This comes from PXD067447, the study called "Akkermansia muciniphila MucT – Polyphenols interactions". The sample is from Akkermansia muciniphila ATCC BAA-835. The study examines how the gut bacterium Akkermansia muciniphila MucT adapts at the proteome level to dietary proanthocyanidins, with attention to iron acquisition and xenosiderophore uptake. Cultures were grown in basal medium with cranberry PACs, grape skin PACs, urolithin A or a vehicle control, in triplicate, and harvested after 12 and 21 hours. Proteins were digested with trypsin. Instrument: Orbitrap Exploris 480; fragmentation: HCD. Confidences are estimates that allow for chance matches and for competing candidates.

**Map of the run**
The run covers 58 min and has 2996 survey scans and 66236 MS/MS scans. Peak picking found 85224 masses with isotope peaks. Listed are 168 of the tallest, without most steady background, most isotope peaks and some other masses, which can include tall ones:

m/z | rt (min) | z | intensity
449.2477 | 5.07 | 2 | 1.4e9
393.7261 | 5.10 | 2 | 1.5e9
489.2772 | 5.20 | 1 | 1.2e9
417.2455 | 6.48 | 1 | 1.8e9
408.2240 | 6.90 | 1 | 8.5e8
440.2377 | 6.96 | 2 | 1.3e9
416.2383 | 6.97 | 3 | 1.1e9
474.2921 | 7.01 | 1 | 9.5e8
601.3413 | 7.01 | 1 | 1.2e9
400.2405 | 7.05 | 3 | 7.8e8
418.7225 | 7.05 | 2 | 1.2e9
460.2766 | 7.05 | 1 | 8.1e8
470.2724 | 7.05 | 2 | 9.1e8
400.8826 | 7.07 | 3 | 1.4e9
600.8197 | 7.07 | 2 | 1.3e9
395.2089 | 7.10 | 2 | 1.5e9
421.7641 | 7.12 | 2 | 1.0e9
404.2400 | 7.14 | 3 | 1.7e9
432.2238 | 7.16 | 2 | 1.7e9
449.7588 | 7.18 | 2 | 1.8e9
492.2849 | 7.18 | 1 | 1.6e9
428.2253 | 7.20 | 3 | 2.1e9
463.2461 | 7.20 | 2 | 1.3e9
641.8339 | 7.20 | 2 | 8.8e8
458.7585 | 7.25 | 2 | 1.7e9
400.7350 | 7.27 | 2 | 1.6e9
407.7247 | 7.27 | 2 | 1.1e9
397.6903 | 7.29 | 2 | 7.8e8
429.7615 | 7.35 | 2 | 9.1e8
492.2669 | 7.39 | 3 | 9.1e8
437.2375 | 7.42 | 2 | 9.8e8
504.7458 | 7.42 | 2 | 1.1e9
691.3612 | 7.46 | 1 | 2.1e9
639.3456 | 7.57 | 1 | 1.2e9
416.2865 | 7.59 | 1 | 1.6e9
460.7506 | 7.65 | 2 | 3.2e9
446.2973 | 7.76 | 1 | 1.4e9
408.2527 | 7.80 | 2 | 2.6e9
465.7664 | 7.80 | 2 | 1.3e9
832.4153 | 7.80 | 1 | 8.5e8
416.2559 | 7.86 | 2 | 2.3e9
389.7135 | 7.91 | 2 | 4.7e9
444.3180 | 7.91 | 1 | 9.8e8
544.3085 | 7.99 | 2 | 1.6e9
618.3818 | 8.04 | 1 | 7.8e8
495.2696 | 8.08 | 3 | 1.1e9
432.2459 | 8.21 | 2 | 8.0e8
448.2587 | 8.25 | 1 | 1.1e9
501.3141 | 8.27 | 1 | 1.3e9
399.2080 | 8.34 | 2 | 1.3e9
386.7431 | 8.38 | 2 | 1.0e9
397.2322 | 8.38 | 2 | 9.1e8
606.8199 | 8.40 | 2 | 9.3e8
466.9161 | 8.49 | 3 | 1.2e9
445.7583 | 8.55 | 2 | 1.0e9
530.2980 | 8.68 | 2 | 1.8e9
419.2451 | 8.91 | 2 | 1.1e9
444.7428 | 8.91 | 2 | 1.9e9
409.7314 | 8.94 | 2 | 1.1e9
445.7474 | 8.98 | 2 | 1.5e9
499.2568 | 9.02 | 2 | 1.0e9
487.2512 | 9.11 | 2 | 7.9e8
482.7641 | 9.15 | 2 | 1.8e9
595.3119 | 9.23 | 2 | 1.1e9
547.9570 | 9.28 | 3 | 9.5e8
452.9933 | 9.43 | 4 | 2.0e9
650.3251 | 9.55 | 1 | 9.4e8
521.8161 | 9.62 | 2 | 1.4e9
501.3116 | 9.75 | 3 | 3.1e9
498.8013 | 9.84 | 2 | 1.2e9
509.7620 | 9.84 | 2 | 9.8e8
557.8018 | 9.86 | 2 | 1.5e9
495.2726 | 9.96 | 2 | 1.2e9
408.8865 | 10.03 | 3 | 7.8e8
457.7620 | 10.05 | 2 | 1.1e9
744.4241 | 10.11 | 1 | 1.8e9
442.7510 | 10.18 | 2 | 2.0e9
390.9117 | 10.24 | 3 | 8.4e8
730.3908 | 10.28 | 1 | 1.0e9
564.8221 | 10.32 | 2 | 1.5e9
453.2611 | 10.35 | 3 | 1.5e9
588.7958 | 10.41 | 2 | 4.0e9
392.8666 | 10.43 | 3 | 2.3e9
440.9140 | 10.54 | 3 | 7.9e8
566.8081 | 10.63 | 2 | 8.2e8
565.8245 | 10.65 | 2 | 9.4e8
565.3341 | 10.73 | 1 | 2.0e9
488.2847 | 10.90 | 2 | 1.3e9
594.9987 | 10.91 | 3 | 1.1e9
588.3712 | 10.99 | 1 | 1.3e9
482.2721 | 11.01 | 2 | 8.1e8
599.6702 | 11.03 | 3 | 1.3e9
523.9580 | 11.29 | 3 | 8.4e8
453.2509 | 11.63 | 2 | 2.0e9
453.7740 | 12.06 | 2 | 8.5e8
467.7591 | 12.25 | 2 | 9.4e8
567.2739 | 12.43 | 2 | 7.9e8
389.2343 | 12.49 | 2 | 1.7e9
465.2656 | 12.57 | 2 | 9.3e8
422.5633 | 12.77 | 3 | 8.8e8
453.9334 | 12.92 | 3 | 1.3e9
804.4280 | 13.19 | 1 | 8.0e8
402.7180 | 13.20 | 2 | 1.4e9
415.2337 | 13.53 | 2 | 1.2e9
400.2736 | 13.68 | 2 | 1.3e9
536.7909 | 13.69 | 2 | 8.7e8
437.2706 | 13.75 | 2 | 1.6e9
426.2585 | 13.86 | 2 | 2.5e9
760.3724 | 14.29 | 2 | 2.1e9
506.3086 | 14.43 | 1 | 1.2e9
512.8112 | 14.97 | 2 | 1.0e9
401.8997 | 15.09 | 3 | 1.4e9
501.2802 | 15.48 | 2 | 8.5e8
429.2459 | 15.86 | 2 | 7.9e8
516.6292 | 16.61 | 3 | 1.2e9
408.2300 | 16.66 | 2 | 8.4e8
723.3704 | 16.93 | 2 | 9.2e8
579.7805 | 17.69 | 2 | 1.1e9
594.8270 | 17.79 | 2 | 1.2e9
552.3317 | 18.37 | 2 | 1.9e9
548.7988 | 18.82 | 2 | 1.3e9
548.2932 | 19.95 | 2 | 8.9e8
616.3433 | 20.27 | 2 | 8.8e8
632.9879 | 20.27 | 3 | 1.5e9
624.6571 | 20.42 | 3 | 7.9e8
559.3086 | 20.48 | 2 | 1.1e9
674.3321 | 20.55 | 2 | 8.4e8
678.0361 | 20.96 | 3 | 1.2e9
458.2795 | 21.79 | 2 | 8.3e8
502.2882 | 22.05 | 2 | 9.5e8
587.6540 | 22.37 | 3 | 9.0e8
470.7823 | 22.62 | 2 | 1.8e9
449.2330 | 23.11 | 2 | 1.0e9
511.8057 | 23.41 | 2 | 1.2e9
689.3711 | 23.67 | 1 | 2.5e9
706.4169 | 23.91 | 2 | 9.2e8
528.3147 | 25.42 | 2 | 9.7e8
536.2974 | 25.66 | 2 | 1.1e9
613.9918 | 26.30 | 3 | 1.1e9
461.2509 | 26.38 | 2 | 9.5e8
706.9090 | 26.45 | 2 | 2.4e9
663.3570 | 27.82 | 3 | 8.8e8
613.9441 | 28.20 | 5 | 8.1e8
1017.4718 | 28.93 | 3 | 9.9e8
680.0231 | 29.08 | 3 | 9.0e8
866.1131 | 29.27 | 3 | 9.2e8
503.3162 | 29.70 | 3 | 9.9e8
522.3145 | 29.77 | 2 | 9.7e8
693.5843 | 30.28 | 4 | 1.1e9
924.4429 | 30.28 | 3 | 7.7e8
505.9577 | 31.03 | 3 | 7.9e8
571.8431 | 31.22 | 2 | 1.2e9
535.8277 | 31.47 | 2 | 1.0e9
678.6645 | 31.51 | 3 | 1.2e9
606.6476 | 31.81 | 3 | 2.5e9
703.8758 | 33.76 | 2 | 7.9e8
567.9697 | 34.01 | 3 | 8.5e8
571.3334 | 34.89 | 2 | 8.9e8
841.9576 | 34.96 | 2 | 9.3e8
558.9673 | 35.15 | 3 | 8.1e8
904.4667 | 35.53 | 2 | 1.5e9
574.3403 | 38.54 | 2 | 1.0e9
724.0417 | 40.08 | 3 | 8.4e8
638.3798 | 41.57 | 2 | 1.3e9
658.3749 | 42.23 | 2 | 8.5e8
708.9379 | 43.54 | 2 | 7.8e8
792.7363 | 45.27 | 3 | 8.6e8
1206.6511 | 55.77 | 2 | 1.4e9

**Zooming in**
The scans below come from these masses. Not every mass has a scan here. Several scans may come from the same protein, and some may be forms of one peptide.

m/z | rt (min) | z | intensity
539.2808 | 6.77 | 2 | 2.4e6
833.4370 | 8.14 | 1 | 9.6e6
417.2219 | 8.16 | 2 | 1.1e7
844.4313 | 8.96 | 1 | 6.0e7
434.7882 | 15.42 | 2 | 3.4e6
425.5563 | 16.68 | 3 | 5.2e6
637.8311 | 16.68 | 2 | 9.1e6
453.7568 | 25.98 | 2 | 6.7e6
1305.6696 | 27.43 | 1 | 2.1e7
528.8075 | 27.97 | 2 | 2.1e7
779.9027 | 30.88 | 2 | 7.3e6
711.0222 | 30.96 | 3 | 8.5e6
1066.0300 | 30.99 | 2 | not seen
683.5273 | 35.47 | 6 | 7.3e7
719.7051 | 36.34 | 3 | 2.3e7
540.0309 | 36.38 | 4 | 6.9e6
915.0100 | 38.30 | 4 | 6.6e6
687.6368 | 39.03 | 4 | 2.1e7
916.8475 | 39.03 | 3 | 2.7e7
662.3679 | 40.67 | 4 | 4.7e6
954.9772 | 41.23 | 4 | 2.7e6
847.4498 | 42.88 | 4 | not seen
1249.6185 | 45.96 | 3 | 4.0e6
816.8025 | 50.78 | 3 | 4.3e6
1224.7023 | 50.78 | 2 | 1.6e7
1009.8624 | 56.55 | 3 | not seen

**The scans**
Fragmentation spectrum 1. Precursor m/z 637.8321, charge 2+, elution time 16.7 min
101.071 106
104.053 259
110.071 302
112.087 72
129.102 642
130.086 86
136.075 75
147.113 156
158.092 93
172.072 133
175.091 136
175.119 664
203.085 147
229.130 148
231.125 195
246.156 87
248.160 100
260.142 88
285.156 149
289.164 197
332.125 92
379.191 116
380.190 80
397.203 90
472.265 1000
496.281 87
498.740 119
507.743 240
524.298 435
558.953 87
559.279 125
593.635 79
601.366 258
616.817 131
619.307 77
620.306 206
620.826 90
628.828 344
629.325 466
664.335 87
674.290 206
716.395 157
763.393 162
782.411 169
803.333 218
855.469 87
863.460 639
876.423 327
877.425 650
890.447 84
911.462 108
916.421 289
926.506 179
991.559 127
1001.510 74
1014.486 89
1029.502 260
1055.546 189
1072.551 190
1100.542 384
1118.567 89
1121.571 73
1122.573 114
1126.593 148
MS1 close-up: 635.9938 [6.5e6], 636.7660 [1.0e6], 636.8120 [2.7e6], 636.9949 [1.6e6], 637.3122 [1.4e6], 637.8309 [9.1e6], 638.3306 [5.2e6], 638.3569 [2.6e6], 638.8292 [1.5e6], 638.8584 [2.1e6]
Best match: MAEARDELLAR (very strong)
Assigned peaks:
- 104.053: imm M
- 112.087: imm R-17
- 158.092: y_1-17
- 175.091: a_2
- 175.119: y_1
- 203.085: b_2
- 229.130: y_2-17
- 246.156: y_2
- 332.125: b_3
- 472.265: y_8^2
- 601.366: y_5
- 628.828: precursor-18^2
- 629.325: precursor-18^2 iso1
- 674.290: b_6
- 716.395: y_6
- 803.333: b_7
- 855.469: y_7-17
- 916.421: b_8
- 926.506: y_8-17
- 1001.510: a_9
- 1029.502: b_9
- 1055.546: y_9-17
- 1072.551: a_10
- 1100.542: b_10
- 1126.593: y_10-17

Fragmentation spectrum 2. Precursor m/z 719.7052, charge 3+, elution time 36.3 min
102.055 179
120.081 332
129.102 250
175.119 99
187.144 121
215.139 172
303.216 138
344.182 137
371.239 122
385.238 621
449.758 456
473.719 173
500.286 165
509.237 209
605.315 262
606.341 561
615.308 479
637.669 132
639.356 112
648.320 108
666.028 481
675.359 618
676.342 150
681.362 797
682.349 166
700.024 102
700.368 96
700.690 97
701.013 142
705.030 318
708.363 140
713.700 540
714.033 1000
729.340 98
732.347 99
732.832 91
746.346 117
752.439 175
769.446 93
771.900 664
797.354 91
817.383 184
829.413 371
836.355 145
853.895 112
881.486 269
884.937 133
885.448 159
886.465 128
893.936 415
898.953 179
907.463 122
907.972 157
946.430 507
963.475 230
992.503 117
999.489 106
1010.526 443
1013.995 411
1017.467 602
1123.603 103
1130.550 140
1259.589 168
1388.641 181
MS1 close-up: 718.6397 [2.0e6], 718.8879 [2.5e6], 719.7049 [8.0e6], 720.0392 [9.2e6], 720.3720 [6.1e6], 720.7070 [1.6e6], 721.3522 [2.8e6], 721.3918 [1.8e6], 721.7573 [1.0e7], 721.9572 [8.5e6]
Best match: ITREDMAEAIEELRRPLD (very strong)
Assigned peaks:
- 102.055: imm E
- 187.144: a_2
- 215.139: b_2
- 344.182: y_3
- 371.239: b_3
- 385.238: y_6^2
- 449.758: y_7^2
- 473.719: b_8^2
- 500.286: b_4
- 509.237: b_9^2
- 606.341: y_10^2
- 615.308: b_5
- 639.356: y_5-17
- 713.700: precursor-18^3
- 714.033: precursor-17^3
- 746.346: b_6
- 752.439: y_6-17
- 771.900: y_13^2
- 817.383: b_7
- 829.413: b_14^2
- 881.486: y_7-17
- 884.937: y_15-18^2
- 893.936: y_15^2
- 898.953: b_15-17^2
- 907.463: b_15^2
- 907.972: b_15^2 iso1
- 946.430: b_8
- 963.475: y_16-17^2
- 1010.526: y_8-17
- 1013.995: y_17-17^2
- 1017.467: b_9
- 1123.603: y_9-17
- 1130.550: b_10
- 1259.589: b_11
- 1388.641: b_12

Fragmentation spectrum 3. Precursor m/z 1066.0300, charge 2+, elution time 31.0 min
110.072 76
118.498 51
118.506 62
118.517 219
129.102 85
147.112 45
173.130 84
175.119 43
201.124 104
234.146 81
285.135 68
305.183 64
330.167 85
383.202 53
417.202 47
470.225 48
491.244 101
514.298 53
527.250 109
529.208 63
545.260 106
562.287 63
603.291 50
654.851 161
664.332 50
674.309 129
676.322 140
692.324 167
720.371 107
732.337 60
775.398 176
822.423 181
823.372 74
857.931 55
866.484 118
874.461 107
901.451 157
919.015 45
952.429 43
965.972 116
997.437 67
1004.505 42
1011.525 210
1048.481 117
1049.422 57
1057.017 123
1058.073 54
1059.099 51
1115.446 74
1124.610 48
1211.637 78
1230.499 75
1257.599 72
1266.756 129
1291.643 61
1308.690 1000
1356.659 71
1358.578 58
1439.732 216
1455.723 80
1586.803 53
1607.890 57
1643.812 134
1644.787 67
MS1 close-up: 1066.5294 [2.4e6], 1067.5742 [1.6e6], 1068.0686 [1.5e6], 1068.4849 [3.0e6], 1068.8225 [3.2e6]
Best match: SLESAGFMPSLHVVNAGEASK (very strong)
Assigned peaks:
- 110.072: imm H
- 129.102: y_1-18
- 147.112: y_1
- 173.130: a_2
- 201.124: b_2
- 234.146: y_2
- 305.183: y_3
- 330.167: b_3
- 417.202: b_4
- 470.225: b_5-18
- 491.244: y_5
- 527.250: b_6-18
- 545.260: b_6
- 562.287: y_6
- 654.851: y_13^2
- 664.332: a_7
- 674.309: b_7-18
- 676.322: y_7
- 692.324: b_7
- 720.371: y_14^2
- 775.398: y_8
- 822.423: y_16^2
- 823.372: b_8
- 857.931: y_17^2
- 874.461: y_9
- 901.451: y_18^2
- 965.972: y_19^2
- 1011.525: y_10
- 1057.017: precursor-18^2
- 1124.610: y_11
- 1211.637: y_12
- 1257.599: b_12
- 1291.643: y_13-17
- 1308.690: y_13
- 1356.659: b_13
- 1439.732: y_14
- 1455.723: b_14
- 1586.803: y_15
- 1643.812: y_16

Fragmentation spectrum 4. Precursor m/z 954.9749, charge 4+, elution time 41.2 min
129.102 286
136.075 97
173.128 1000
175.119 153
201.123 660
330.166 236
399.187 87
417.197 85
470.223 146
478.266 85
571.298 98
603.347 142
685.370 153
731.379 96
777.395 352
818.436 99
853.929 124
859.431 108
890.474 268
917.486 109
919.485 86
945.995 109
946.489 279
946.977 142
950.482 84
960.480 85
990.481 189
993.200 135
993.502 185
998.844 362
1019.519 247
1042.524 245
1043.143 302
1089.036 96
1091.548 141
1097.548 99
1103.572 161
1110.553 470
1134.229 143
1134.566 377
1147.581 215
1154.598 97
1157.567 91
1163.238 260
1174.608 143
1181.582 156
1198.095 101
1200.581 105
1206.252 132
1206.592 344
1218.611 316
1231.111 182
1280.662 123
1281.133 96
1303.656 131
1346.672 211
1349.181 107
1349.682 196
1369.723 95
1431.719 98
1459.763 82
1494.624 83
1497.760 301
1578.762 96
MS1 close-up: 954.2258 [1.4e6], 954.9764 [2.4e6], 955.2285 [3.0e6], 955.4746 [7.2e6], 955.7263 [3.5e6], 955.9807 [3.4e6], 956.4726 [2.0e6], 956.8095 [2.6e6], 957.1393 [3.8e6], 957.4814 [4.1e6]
Against scan 3, the neutral mass is about 1685.83 Da heavier. Shared peaks include that scan's b_2, b_3 and b_4. Moved by the same mass, divided by the ion's charge: that scan's y_13^2 to 1497.760 (y_27^2 here).
Best match: SLESAGFMPSLHVVNAGEASKNMLQAQELC(+71.04)SELVR (strong)
Assigned peaks:
- 173.128: a_2
- 175.119: y_1
- 201.123: b_2
- 330.166: b_3
- 399.187: b_4-18
- 417.197: b_4
- 470.223: b_5-18
- 603.347: y_5
- 777.395: y_6
- 890.474: y_7
- 950.482: precursor-18^4
- 960.480: y_16^2
- 998.844: y_27^3
- 1019.519: y_8
- 1042.524: y_28^3
- 1089.036: y_19^2
- 1091.548: y_29^3
- 1110.553: y_30^3
- 1134.229: y_31^3
- 1134.566: y_31^3 iso1
- 1147.581: y_9
- 1163.238: y_32^3
- 1181.582: y_21^2
- 1206.252: y_33^3
- 1206.592: y_33^3 iso1
- 1218.611: y_10
- 1231.111: y_22^2
- 1280.662: y_23^2
- 1346.672: y_11
- 1349.181: y_24^2
- 1349.682: y_24^2 iso1
- 1459.763: y_12
- 1497.760: y_27^2

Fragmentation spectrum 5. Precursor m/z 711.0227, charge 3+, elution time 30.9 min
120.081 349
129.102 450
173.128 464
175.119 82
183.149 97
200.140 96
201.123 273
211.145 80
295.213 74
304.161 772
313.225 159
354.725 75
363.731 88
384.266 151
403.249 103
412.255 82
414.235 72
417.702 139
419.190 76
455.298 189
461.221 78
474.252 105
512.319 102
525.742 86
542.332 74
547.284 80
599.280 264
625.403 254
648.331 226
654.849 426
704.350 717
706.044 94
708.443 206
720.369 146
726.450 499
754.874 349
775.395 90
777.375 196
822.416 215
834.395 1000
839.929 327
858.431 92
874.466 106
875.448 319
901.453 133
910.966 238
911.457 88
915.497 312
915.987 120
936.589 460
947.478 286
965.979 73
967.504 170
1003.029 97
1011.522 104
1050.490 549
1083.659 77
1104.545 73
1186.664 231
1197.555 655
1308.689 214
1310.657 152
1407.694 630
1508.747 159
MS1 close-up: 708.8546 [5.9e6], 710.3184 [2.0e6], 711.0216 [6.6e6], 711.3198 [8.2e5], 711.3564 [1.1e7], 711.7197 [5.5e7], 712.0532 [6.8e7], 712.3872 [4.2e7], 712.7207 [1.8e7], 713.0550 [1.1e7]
Same neutral mass as scan 3, at another charge and at about the same time. Shared peaks include that scan's y_9, y_10, y_13, y_13^2, y_14^2, y_16^2, y_18^2 and y_19^2.
Best match: SLESAGFMPSLHVVNAGEASK (strong)
Assigned peaks:
- 120.081: imm F
- 129.102: y_1-18
- 173.128: a_2
- 201.123: b_2
- 654.849: y_13^2
- 720.369: y_14^2
- 775.395: y_8
- 822.416: y_16^2
- 874.466: y_9
- 901.453: y_18^2
- 965.979: y_19^2
- 1011.522: y_10
- 1308.689: y_13

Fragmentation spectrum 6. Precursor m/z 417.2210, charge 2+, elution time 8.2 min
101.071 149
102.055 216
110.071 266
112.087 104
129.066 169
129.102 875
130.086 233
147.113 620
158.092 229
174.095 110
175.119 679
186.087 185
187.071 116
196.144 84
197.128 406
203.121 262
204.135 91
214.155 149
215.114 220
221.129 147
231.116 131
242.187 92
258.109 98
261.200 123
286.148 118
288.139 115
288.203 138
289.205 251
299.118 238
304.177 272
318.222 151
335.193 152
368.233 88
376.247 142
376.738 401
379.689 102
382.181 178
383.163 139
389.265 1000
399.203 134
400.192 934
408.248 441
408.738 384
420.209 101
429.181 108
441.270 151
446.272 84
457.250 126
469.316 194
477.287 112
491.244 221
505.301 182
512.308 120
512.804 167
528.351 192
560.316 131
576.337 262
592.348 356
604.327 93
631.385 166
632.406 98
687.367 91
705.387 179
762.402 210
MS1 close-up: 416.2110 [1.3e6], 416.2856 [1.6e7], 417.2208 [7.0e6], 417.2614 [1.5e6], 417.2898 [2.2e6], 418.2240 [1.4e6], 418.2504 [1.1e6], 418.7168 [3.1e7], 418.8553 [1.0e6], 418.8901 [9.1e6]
Best match: AGEAGISTK (very strong)
Assigned peaks:
- 101.071: a_2
- 102.055: imm E
- 129.066: b_2
- 129.102: y_1-18
- 130.086: y_1-17
- 147.113: y_1
- 258.109: b_3
- 335.193: y_3
- 505.301: y_5
- 576.337: y_6
- 687.367: y_7-18
- 705.387: y_7
- 762.402: y_8

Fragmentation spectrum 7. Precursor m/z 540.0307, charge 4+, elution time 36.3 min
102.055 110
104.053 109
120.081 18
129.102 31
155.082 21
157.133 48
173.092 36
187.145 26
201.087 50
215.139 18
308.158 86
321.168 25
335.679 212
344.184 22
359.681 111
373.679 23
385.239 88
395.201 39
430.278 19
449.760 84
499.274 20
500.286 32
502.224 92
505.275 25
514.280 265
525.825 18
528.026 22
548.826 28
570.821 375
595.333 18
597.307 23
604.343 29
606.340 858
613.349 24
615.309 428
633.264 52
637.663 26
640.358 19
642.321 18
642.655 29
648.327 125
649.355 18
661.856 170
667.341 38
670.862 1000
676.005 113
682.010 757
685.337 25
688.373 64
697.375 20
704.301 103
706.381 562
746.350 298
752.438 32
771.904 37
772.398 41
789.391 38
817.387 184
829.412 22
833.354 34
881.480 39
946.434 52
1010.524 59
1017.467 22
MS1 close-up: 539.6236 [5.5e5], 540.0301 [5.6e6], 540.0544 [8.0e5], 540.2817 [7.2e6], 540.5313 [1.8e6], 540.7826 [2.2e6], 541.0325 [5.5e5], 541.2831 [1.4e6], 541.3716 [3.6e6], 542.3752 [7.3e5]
The same neutral mass as scan 2, in a different charge state and at about the same time. Shared peaks include that scan's b_8, b_9, b_14^2, y_3, y_6^2, y_7^2, y_10^2 and y_13^2.
Best match: ITREDMAEAIEELRRPLD (very strong)
Assigned peaks:
- 102.055: imm E
- 104.053: imm M
- 173.092: int. AE-28
- 187.145: a_2
- 201.087: int. AE
- 215.139: b_2
- 308.158: b_5^2
- 344.184: y_3
- 373.679: b_6^2
- 385.239: y_6^2
- 449.760: y_7^2
- 500.286: b_4
- 502.224: int. TRED
- 505.275: y_8-18^2
- 514.280: y_8^2
- 570.821: y_9^2
- 606.340: y_10^2
- 615.309: b_5
- 637.663: b_16^3
- 648.327: y_16^3
- 661.856: y_11-18^2
- 670.862: y_11^2
- 682.010: y_17^3
- 697.375: y_12-18^2
- 706.381: y_12^2
- 746.350: b_6
- 752.438: y_6-17
- 771.904: y_13^2
- 789.391: a_7
- 817.387: b_7
- 829.412: b_14^2
- 881.480: y_7-17
- 946.434: b_8
- 1010.524: y_8-17
- 1017.467: b_9

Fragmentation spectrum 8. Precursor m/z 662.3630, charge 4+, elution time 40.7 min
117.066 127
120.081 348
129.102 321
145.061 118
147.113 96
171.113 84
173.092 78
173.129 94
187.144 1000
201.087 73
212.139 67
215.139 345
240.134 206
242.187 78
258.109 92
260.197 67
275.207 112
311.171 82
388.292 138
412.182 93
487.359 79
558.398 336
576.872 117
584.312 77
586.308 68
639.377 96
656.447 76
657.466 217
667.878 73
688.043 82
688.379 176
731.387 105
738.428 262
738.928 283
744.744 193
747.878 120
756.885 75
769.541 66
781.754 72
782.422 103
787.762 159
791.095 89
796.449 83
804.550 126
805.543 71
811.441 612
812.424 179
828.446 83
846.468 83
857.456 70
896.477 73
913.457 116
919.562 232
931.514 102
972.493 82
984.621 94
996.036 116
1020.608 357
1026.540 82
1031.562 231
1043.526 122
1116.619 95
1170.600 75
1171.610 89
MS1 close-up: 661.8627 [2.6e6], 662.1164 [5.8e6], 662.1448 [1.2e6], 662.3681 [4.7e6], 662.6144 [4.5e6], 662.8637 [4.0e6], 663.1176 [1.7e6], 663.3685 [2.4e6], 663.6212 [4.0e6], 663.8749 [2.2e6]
Best match: TLAEGLAEAVKHAAIKDASMLHELK (very strong)
Assigned peaks:
- 129.102: y_1-18
- 147.113: y_1
- 171.113: int. GL
- 173.092: int. AE-28
- 187.144: a_2
- 201.087: int. AE
- 215.139: b_2
- 242.187: y_2-18
- 258.109: int. AEG
- 260.197: y_2
- 586.308: y_10^2
- 639.377: y_5
- 688.043: y_19^3
- 688.379: y_19^3 iso1
- 738.428: b_15^2
- 738.928: b_15^2 iso1
- 744.744: y_21^3
- 782.422: y_14^2
- 787.762: y_22^3
- 811.441: y_23^3
- 846.468: y_15^2
- 857.456: y_7
- 931.514: y_17^2
- 996.036: y_18^2
- 1031.562: y_19^2
- 1043.526: y_9
- 1116.619: y_21^2
- 1171.610: y_10

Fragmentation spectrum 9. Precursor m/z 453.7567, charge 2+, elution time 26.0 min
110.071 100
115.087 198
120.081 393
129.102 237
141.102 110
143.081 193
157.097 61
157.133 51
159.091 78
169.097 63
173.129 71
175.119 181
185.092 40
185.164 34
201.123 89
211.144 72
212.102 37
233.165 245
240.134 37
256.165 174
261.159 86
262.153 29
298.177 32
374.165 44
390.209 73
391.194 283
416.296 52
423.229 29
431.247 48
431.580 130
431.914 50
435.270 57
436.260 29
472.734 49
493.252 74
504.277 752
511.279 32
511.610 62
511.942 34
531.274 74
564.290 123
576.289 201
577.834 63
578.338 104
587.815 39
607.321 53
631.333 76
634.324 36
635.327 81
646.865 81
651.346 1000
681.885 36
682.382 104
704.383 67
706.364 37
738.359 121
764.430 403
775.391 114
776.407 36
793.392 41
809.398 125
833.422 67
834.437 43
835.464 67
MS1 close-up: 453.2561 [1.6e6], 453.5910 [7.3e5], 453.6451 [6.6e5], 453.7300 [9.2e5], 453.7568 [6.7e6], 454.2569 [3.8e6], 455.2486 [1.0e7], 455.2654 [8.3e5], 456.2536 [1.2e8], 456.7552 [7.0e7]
Best match: AALFLSER (very strong)
Assigned peaks:
- 115.087: a_2
- 120.081: imm F
- 143.081: b_2
- 173.129: int. LS-28
- 175.119: y_1
- 201.123: int. LS
- 233.165: int. LF-28
- 256.165: b_3
- 261.159: int. LF
- 374.165: y_3-17
- 391.194: y_3
- 504.277: y_4
- 634.324: y_5-17
- 651.346: y_5
- 764.430: y_6
- 835.464: y_7

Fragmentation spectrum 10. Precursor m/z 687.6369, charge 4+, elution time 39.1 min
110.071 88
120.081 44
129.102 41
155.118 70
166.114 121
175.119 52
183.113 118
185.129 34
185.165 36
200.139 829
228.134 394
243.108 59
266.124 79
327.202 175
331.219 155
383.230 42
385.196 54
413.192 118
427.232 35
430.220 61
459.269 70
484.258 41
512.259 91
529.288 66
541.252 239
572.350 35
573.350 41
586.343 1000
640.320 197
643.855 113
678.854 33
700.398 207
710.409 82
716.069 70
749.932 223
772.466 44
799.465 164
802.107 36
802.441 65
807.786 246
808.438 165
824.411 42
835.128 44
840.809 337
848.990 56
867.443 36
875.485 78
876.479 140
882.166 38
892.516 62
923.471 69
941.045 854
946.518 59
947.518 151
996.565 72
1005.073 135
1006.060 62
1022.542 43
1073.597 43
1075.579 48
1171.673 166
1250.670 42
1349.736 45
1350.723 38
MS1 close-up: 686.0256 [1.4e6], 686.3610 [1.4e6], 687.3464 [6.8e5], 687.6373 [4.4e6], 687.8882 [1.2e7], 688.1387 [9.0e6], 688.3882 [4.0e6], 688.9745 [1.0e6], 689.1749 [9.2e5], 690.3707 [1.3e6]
Best match: NLVGAFHQPSVVVIDPTTLVTLDRR (very strong)
Assigned peaks:
- 110.071: imm H
- 120.081: imm F
- 166.114: y_2^2
- 175.119: y_1
- 200.139: a_2
- 228.134: b_2
- 266.124: int. HQ
- 327.202: b_3
- 331.219: y_2
- 383.230: int. PSVV
- 413.192: int. FHQ
- 586.343: y_10^2
- 643.855: y_11^2
- 700.398: y_12^2
- 716.069: y_19^3
- 749.932: y_13^2
- 799.465: y_14^2
- 807.786: y_22^3
- 840.809: y_23^3
- 867.443: b_8
- 892.516: y_16^2
- 941.045: y_17^2
- 996.565: y_18-17^2
- 1005.073: y_18^2
- 1073.597: y_19^2
- 1171.673: y_10

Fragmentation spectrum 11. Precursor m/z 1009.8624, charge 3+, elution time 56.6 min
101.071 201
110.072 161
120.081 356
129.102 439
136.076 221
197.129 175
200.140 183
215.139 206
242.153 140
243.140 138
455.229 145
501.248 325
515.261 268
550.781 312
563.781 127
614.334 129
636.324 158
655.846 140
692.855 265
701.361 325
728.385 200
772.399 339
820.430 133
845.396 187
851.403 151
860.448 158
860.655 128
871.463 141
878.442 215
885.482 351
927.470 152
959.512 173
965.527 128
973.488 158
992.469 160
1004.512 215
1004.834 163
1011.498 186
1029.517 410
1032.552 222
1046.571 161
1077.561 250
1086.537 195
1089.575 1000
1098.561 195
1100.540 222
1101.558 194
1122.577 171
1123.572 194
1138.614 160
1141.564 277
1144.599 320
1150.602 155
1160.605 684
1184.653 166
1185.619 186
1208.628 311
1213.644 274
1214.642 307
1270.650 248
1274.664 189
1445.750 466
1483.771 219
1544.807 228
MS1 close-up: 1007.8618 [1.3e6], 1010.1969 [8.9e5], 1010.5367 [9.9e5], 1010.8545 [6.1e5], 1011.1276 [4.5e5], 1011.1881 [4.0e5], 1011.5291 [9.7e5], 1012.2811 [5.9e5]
Best match: AGLDRTGC(+71.04)IAALGGGVVGDLAGFIASIYYR (moderate)
Assigned peaks:
- 101.071: a_2
- 120.081: imm F
- 136.076: imm Y
- 242.153: b_3
- 501.248: y_3
- 515.261: b_10^2
- 550.781: b_11^2
- 614.334: b_6
- 692.855: b_15^2
- 701.361: y_5
- 772.399: y_6
- 820.430: b_18^2
- 845.396: b_8
- 885.482: y_7
- 1011.498: b_10-18
- 1029.517: b_10
- 1032.552: y_8
- 1089.575: y_9
- 1100.540: b_11
- 1160.605: y_10
- 1213.644: b_12
- 1214.642: b_12 iso1
- 1270.650: b_13
- 1445.750: y_13
- 1483.771: b_16
- 1544.807: y_14

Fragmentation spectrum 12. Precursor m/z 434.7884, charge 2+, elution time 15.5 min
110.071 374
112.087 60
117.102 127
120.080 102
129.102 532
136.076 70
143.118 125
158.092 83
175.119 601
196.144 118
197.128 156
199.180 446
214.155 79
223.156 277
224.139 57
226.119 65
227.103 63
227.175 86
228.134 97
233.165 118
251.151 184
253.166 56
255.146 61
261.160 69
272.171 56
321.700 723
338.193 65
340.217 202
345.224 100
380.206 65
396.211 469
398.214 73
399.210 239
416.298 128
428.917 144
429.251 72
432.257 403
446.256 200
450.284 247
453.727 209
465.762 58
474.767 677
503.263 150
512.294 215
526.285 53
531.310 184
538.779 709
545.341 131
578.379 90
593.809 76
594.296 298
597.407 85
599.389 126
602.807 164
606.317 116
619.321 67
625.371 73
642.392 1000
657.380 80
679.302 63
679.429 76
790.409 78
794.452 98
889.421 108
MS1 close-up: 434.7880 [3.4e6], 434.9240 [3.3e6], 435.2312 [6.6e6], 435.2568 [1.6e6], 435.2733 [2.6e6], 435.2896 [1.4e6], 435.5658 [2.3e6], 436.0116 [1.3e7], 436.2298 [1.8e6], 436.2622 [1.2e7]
Best match: IIPELKR (strong)
Assigned peaks:
- 112.087: imm R-17
- 158.092: y_1-17
- 175.119: y_1
- 199.180: a_2
- 227.175: b_2
- 321.700: y_5^2
- 416.298: y_3
- 545.341: y_4
- 625.371: y_5-17
- 642.392: y_5
Further peaks fit a co-eluting peptide: QLLGPDTKFKR (3+), giving y_3 450.284, y_4 578.379, y_5 679.429, y_6 794.452

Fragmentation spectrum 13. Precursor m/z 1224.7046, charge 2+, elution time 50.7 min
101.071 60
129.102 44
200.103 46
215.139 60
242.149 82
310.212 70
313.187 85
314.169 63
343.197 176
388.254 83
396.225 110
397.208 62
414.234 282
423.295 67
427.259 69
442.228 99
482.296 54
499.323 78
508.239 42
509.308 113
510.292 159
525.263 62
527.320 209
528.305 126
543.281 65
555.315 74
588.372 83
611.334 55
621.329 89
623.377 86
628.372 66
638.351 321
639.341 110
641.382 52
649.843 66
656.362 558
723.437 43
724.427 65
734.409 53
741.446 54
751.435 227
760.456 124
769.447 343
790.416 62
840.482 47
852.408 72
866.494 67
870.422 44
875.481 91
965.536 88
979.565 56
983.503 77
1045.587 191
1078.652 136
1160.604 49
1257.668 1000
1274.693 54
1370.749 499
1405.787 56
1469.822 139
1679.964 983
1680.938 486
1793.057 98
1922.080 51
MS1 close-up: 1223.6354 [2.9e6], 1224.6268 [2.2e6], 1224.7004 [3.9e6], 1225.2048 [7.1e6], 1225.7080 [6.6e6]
Best match: TLQALELPLVLPDGIDTATVLQK (very strong)
Assigned peaks:
- 101.071: imm Q
- 129.102: y_1-18
- 200.103: int. QA
- 215.139: b_2
- 242.149: int. LQ
- 310.212: int. PLV
- 313.187: int. LQA
- 314.169: int. ALE
- 343.197: b_3
- 388.254: y_3
- 396.225: b_4-18
- 397.208: b_4-17
- 414.234: b_4
- 423.295: int. LPLV
- 442.228: int. QALE
- 499.323: a_5
- 509.308: b_5-18
- 510.292: b_5-17
- 527.320: b_5
- 588.372: y_5
- 638.351: b_6-18
- 639.341: b_6-17
- 656.362: b_6
- 741.446: a_7
- 751.435: b_7-18
- 760.456: y_7
- 769.447: b_7
- 840.482: y_16^2
- 866.494: b_8
- 875.481: y_8
- 1045.587: y_10
- 1078.652: b_10
- 1160.604: y_11
- 1257.668: y_12
- 1370.749: y_13
- 1469.822: y_14
- 1679.964: y_16
- 1793.057: y_17
- 1922.080: y_18

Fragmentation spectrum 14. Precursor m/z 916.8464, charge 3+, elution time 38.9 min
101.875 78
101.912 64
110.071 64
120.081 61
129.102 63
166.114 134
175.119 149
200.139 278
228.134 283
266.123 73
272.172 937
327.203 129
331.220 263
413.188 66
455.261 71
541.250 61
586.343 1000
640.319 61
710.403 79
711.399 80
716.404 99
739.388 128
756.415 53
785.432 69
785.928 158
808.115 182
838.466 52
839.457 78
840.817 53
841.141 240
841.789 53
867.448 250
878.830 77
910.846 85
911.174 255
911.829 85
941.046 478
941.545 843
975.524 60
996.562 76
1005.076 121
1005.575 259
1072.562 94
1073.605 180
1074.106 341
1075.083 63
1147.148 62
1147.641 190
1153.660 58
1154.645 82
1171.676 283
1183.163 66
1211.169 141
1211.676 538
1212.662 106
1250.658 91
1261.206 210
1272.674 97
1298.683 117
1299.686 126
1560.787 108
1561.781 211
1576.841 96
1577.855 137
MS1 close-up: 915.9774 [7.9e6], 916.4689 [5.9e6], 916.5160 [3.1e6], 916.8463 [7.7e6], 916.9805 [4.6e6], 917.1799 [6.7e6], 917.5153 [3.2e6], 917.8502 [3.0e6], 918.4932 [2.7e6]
Best match: NLVGAFHQPSVVVIDPTTLVTLDRR picked at isotope +1 (strong)
Assigned peaks:
- 110.071: imm H
- 120.081: imm F
- 166.114: y_2^2
- 175.119: y_1
- 200.139: a_2
- 228.134: b_2
- 266.123: int. HQ
- 327.203: b_3
- 331.220: y_2
- 455.261: b_5
- 586.343: y_10^2
- 711.399: a_7
- 739.388: b_7
- 839.457: a_8
- 867.448: b_8
- 941.046: y_17^2
- 941.545: y_17^2 iso1
- 996.562: y_18-17^2
- 1005.076: y_18^2
- 1005.575: y_18^2 iso1
- 1073.605: y_19^2
- 1074.106: y_19^2 iso1
- 1153.660: y_10-18
- 1154.645: y_10-17
- 1171.676: y_10
- 1211.169: y_22^2
- 1211.676: y_22^2 iso1
- 1576.841: b_15
- 1577.855: b_15 iso1

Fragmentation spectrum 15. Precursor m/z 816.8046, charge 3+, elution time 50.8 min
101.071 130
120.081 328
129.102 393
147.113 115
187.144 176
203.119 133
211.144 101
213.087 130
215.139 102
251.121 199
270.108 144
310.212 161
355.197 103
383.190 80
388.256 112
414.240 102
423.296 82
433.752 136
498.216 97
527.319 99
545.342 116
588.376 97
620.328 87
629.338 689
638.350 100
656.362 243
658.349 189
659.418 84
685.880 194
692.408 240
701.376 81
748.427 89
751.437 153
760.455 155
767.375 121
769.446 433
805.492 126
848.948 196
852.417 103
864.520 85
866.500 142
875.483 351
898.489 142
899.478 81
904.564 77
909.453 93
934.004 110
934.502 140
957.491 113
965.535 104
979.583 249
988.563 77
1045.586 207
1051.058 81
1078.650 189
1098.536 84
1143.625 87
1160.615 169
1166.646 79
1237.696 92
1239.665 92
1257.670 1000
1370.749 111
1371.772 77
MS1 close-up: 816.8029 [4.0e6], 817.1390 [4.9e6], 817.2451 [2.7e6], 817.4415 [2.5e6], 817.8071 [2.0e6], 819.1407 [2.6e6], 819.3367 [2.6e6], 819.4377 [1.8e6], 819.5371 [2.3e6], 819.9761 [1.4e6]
The same neutral mass as scan 13, in a different charge state and at about the same time. Recurring here: scan 13's y_3, y_5, y_7, y_8, y_10, y_11, y_12 and y_13.
Best match: TLQALELPLVLPDGIDTATVLQK (very strong)
Assigned peaks:
- 101.071: imm Q
- 129.102: y_1-18
- 147.113: y_1
- 187.144: a_2
- 211.144: int. LP
- 213.087: int. PD
- 215.139: b_2
- 270.108: int. PDG
- 310.212: int. PLV
- 383.190: int. LPDG
- 388.256: y_3
- 414.240: b_4
- 423.296: int. LPLV
- 498.216: int. PDGID
- 527.319: b_5
- 588.376: y_5
- 620.328: y_12-18^2
- 629.338: y_12^2
- 638.350: b_6-18
- 656.362: b_6
- 685.880: y_13^2
- 751.437: b_7-18
- 760.455: y_7
- 769.446: b_7
- 866.500: b_8
- 875.483: y_8
- 979.583: b_9
- 988.563: y_9
- 1045.586: y_10
- 1078.650: b_10
- 1160.615: y_11
- 1239.665: y_12-18
- 1257.670: y_12
- 1370.749: y_13

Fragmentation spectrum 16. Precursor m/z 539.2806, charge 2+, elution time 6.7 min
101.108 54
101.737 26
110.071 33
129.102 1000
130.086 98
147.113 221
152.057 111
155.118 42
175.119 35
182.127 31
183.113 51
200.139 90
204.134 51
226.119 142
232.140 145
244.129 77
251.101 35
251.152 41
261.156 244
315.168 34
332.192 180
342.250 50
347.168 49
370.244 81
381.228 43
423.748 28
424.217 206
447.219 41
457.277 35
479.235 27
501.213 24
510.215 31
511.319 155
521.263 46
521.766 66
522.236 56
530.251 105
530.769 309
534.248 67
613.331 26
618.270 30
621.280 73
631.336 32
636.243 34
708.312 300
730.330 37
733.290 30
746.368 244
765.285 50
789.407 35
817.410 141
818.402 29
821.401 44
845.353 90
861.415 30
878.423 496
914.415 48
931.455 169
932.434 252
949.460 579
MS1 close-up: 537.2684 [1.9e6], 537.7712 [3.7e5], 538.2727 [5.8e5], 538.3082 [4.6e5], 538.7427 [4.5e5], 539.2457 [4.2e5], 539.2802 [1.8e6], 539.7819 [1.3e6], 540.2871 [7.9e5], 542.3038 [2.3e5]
Best match: KAGLSSSDANK (very strong)
Assigned peaks:
- 101.108: a_1
- 129.102: y_1-18
- 130.086: y_1-17
- 147.113: y_1
- 182.127: b_2-18
- 183.113: b_2-17
- 200.139: b_2
- 244.129: y_2-17
- 261.156: y_2
- 315.168: y_3-17
- 332.192: y_3
- 342.250: a_4
- 370.244: b_4
- 447.219: y_4
- 457.277: b_5
- 530.769: precursor-17^2
- 534.248: y_5
- 613.331: b_7-18
- 621.280: y_6
- 631.336: b_7
- 708.312: y_7
- 746.368: b_8
- 789.407: a_9
- 817.410: b_9
- 821.401: y_8
- 878.423: y_9
- 914.415: b_10-17
- 931.455: b_10
- 932.434: y_10-17
- 949.460: y_10

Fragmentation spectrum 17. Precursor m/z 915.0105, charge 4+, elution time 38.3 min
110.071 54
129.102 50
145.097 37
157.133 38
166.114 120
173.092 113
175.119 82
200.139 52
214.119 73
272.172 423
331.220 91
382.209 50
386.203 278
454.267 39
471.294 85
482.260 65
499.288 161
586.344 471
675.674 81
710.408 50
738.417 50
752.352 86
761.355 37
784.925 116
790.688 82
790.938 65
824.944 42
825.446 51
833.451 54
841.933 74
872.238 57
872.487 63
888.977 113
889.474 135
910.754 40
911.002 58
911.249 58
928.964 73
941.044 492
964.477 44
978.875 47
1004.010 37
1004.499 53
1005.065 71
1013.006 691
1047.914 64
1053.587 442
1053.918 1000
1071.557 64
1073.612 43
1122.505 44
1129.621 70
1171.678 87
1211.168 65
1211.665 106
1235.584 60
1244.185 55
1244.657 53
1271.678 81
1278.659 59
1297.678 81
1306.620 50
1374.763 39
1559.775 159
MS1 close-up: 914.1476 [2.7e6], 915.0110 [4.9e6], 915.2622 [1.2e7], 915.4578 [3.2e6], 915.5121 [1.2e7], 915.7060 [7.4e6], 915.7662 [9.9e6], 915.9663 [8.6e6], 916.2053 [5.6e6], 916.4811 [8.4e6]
Against scan 10, this peptide measures about 909.49 Da heavier. The peaks in common include that scan's y_1, y_2, y_2^2, y_10, y_10^2, y_17^2, y_18^2 and y_19^2.
Best match: TAVNIPEGKNLVGAFHQPSVVVIDPTTLVTLDRR (strong)
Assigned peaks:
- 110.071: imm H
- 145.097: a_2
- 166.114: y_2^2
- 173.092: b_2
- 175.119: y_1
- 331.220: y_2
- 386.203: b_4
- 471.294: a_5
- 482.260: b_5-17
- 499.288: b_5
- 586.344: y_10^2
- 824.944: b_16^2
- 825.446: b_16^2 iso1
- 888.977: b_17^2
- 889.474: b_17^2 iso1
- 910.754: precursor-17^4
- 911.002: precursor-17^4 iso1
- 911.249: precursor-17^4 iso2
- 941.044: y_17^2
- 1005.065: y_18^2
- 1053.587: y_29^3
- 1053.918: y_29^3 iso1
- 1073.612: y_19^2
- 1129.621: b_22^2
- 1171.678: y_10
- 1211.168: y_22^2
- 1211.665: y_22^2 iso1

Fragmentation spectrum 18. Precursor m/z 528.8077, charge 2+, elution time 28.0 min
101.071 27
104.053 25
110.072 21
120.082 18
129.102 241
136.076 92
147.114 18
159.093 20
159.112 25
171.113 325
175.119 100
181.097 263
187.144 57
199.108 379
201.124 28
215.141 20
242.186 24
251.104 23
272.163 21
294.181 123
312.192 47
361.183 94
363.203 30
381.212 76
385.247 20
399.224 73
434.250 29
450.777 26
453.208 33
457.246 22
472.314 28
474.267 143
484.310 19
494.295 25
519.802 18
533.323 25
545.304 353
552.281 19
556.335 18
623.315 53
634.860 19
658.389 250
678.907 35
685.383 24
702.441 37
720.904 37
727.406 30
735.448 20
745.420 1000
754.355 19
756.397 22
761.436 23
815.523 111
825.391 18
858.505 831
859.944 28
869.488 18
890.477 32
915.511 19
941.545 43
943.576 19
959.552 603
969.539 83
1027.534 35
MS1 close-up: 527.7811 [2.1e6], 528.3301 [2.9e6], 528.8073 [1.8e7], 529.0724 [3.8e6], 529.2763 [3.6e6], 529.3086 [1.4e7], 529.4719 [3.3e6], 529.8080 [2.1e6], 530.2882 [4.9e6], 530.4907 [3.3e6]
Best match: PTISLALGER (very strong)
Assigned peaks:
- 171.113: a_2
- 175.119: y_1
- 181.097: b_2-18
- 187.144: int. TI-28
- 199.108: b_2
- 201.124: int. IS
- 215.141: int. TI
- 272.163: int. SLA
- 294.181: b_3-18
- 312.192: b_3
- 361.183: y_3
- 381.212: b_4-18
- 385.247: int. ISLA
- 399.224: b_4
- 474.267: y_4
- 494.295: b_5-18
- 519.802: precursor-18^2
- 545.304: y_5
- 658.389: y_6
- 727.406: y_7-18
- 745.420: y_7
- 858.505: y_8
- 941.545: y_9-18
- 959.552: y_9
Further peaks fit a co-eluting peptide: SKWYATGQDYATKLHEDLVMRK (5+), giving y_1 147.114, y_4 533.323, y_6 761.436, y_7 890.477, y_8 1027.534

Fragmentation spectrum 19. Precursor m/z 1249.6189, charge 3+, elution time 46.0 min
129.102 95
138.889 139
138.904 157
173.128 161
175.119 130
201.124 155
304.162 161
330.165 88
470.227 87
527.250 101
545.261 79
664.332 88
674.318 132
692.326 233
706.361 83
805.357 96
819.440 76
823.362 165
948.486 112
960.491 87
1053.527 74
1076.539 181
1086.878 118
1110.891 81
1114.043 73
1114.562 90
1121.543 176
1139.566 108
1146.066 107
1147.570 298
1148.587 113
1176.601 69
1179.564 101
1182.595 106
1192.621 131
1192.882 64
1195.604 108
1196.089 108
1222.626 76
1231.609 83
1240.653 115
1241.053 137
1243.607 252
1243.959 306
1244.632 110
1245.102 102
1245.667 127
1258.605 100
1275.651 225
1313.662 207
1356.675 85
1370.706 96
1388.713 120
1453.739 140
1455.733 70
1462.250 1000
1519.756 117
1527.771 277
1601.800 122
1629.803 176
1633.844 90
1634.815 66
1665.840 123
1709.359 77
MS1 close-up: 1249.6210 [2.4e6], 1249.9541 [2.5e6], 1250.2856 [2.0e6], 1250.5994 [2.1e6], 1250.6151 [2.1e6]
Best match: SLESAGFMPSLHVVNAGEASKNMLQAQELCSELVR picked at isotope +1 (very strong)
Assigned peaks:
- 173.128: a_2
- 175.119: y_1
- 201.124: b_2
- 330.165: b_3
- 470.227: b_5-18
- 527.250: b_6-18
- 545.261: b_6
- 664.332: a_7
- 674.318: b_7-18
- 692.326: b_7
- 706.361: y_6
- 805.357: b_8-18
- 819.440: y_7
- 823.362: b_8
- 948.486: y_8
- 960.491: y_17^2
- 1053.527: y_19^2
- 1076.539: y_9
- 1114.043: b_22^2
- 1139.566: y_32^3
- 1146.066: y_21^2
- 1147.570: y_10
- 1179.564: b_23^2
- 1195.604: y_22^2
- 1243.607: precursor-17^3
- 1258.605: y_11-17
- 1275.651: y_11
- 1313.662: y_24^2
- 1356.675: b_13
- 1370.706: y_12-18
- 1388.713: y_12
- 1453.739: y_27-17^2
- 1455.733: b_14
- 1462.250: y_27^2
- 1519.756: y_13
- 1527.771: y_28^2
- 1629.803: y_30^2

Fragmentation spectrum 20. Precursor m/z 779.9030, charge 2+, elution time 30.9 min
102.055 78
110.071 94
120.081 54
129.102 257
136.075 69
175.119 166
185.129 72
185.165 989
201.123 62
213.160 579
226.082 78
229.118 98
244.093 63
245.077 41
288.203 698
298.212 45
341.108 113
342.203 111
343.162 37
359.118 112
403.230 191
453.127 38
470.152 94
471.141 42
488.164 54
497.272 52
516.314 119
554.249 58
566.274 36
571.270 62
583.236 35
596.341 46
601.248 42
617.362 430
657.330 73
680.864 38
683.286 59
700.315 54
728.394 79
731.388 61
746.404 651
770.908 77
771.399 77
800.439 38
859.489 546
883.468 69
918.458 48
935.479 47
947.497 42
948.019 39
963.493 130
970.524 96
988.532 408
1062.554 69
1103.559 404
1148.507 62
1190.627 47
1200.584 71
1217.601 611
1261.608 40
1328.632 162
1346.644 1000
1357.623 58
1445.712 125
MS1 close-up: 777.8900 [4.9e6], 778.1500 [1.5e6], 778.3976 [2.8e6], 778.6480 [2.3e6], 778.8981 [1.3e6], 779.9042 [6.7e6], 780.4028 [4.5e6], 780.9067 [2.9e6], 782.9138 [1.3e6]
Best match: IVENDELETLDIR (very strong)
Assigned peaks:
- 102.055: imm E
- 175.119: y_1
- 185.165: a_2
- 201.123: int. VE-28
- 213.160: b_2
- 226.082: int. EN-18
- 229.118: int. VE
- 244.093: int. EN
- 245.077: int. DE
- 288.203: y_2
- 341.108: int. END-18
- 342.203: b_3
- 343.162: int. VEN
- 359.118: int. END
- 403.230: y_3
- 488.164: int. ENDE
- 516.314: y_4
- 554.249: b_5-17
- 571.270: b_5
- 617.362: y_5
- 683.286: b_6-17
- 700.315: b_6
- 728.394: y_6-18
- 746.404: y_6
- 859.489: y_7
- 970.524: y_8-18
- 988.532: y_8
- 1103.559: y_9
- 1200.584: y_10-17
- 1217.601: y_10
- 1328.632: y_11-18
- 1346.644: y_11
- 1445.712: y_12

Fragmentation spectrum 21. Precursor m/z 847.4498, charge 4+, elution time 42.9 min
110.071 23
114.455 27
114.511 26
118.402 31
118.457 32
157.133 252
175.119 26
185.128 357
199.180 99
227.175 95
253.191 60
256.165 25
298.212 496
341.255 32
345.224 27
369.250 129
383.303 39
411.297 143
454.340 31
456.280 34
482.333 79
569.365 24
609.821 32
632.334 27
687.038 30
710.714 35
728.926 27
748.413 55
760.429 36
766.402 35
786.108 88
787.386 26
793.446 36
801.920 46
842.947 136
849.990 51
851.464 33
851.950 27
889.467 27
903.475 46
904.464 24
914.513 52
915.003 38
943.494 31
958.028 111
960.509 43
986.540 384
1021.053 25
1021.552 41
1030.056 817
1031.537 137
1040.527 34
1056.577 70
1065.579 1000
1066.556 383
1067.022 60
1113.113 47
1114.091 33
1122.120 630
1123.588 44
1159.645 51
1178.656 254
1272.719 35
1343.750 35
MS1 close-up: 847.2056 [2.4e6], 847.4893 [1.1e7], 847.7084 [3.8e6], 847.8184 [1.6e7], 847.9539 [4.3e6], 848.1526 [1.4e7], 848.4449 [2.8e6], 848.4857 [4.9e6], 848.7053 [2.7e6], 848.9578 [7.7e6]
Best match: ALLNFGHTIGHGIEAAVPYGTILHGEAVALGMR picked at isotope +1 (strong)
Assigned peaks:
- 110.071: imm H
- 157.133: a_2
- 175.119: y_1
- 185.128: b_2
- 298.212: b_3
- 609.821: b_12^2
- 766.402: b_15^2
- 801.920: b_16^2
- 842.947: y_16^2
- 851.464: b_17^2
- 903.475: y_9
- 1040.527: y_10

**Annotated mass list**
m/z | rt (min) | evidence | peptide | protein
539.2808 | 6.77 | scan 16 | KAGLSSSDANK | aroB
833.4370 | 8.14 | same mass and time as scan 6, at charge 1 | AGEAGISTK | aroB
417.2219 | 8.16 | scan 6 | AGEAGISTK | aroB
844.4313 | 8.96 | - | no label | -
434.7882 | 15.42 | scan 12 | IIPELKR | Transporter, hydrophobe/amphiphile efflux-1 (HAE1) family (B2UQI8)
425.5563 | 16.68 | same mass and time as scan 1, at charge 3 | MAEARDELLAR | Transporter, hydrophobe/amphiphile efflux-1 (HAE1) family (B2UQI8)
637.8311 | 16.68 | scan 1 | MAEARDELLAR | Transporter, hydrophobe/amphiphile efflux-1 (HAE1) family (B2UQI8)
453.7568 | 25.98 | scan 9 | AALFLSER | aroB
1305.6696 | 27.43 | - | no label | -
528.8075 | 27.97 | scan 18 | PTISLALGER | aroB
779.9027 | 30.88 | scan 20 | IVENDELETLDIR | aroB
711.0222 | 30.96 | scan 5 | SLESAGFMPSLHVVNAGEASK | aroB
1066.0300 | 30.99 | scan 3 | SLESAGFMPSLHVVNAGEASK | aroB
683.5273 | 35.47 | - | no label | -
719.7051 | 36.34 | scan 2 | ITREDMAEAIEELRRPLD | aroB
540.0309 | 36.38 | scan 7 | ITREDMAEAIEELRRPLD | aroB
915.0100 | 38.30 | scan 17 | TAVNIPEGKNLVGAFHQPSVVVIDPTTLVTLDRR | aroB
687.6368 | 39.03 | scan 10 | NLVGAFHQPSVVVIDPTTLVTLDRR | aroB
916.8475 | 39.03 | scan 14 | NLVGAFHQPSVVVIDPTTLVTLDRR picked at isotope +1 | aroB
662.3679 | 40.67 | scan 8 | TLAEGLAEAVKHAAIKDASMLHELK | aroB
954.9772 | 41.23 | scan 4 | SLESAGFMPSLHVVNAGEASKNMLQAQELC(+71.04)SELVR | aroB
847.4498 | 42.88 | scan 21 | ALLNFGHTIGHGIEAAVPYGTILHGEAVALGMR picked at isotope +1 | aroB
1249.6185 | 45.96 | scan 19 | SLESAGFMPSLHVVNAGEASKNMLQAQELCSELVR picked at isotope +1 | aroB
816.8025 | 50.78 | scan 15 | TLQALELPLVLPDGIDTATVLQK | aroB
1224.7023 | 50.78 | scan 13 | TLQALELPLVLPDGIDTATVLQK | aroB
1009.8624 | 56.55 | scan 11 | AGLDRTGC(+71.04)IAALGGGVVGDLAGFIASIYYR (uncertain) | aroB, if the peptide is right

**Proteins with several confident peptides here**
- Scans 1 and 12: 2 peptides of Transporter, hydrophobe/amphiphile efflux-1 (HAE1) family (Amuc_0890, B2UQI8). These scans cover residues 161-167 and 690-700 of its 1034 residues.
- Scans 2, 3, 4, 5, 6, 7, 8, 9, 10, 13, 14, 15, 16, 17, 18, 19, 20 and 21: 13 peptides of 3-dehydroquinate synthase (aroB, B2URF8). These scans cover residues 2-11, 57-91, 144-202, 234-298, 302-324 and 344-370 of its 370 residues. Scan 11 may belong here too.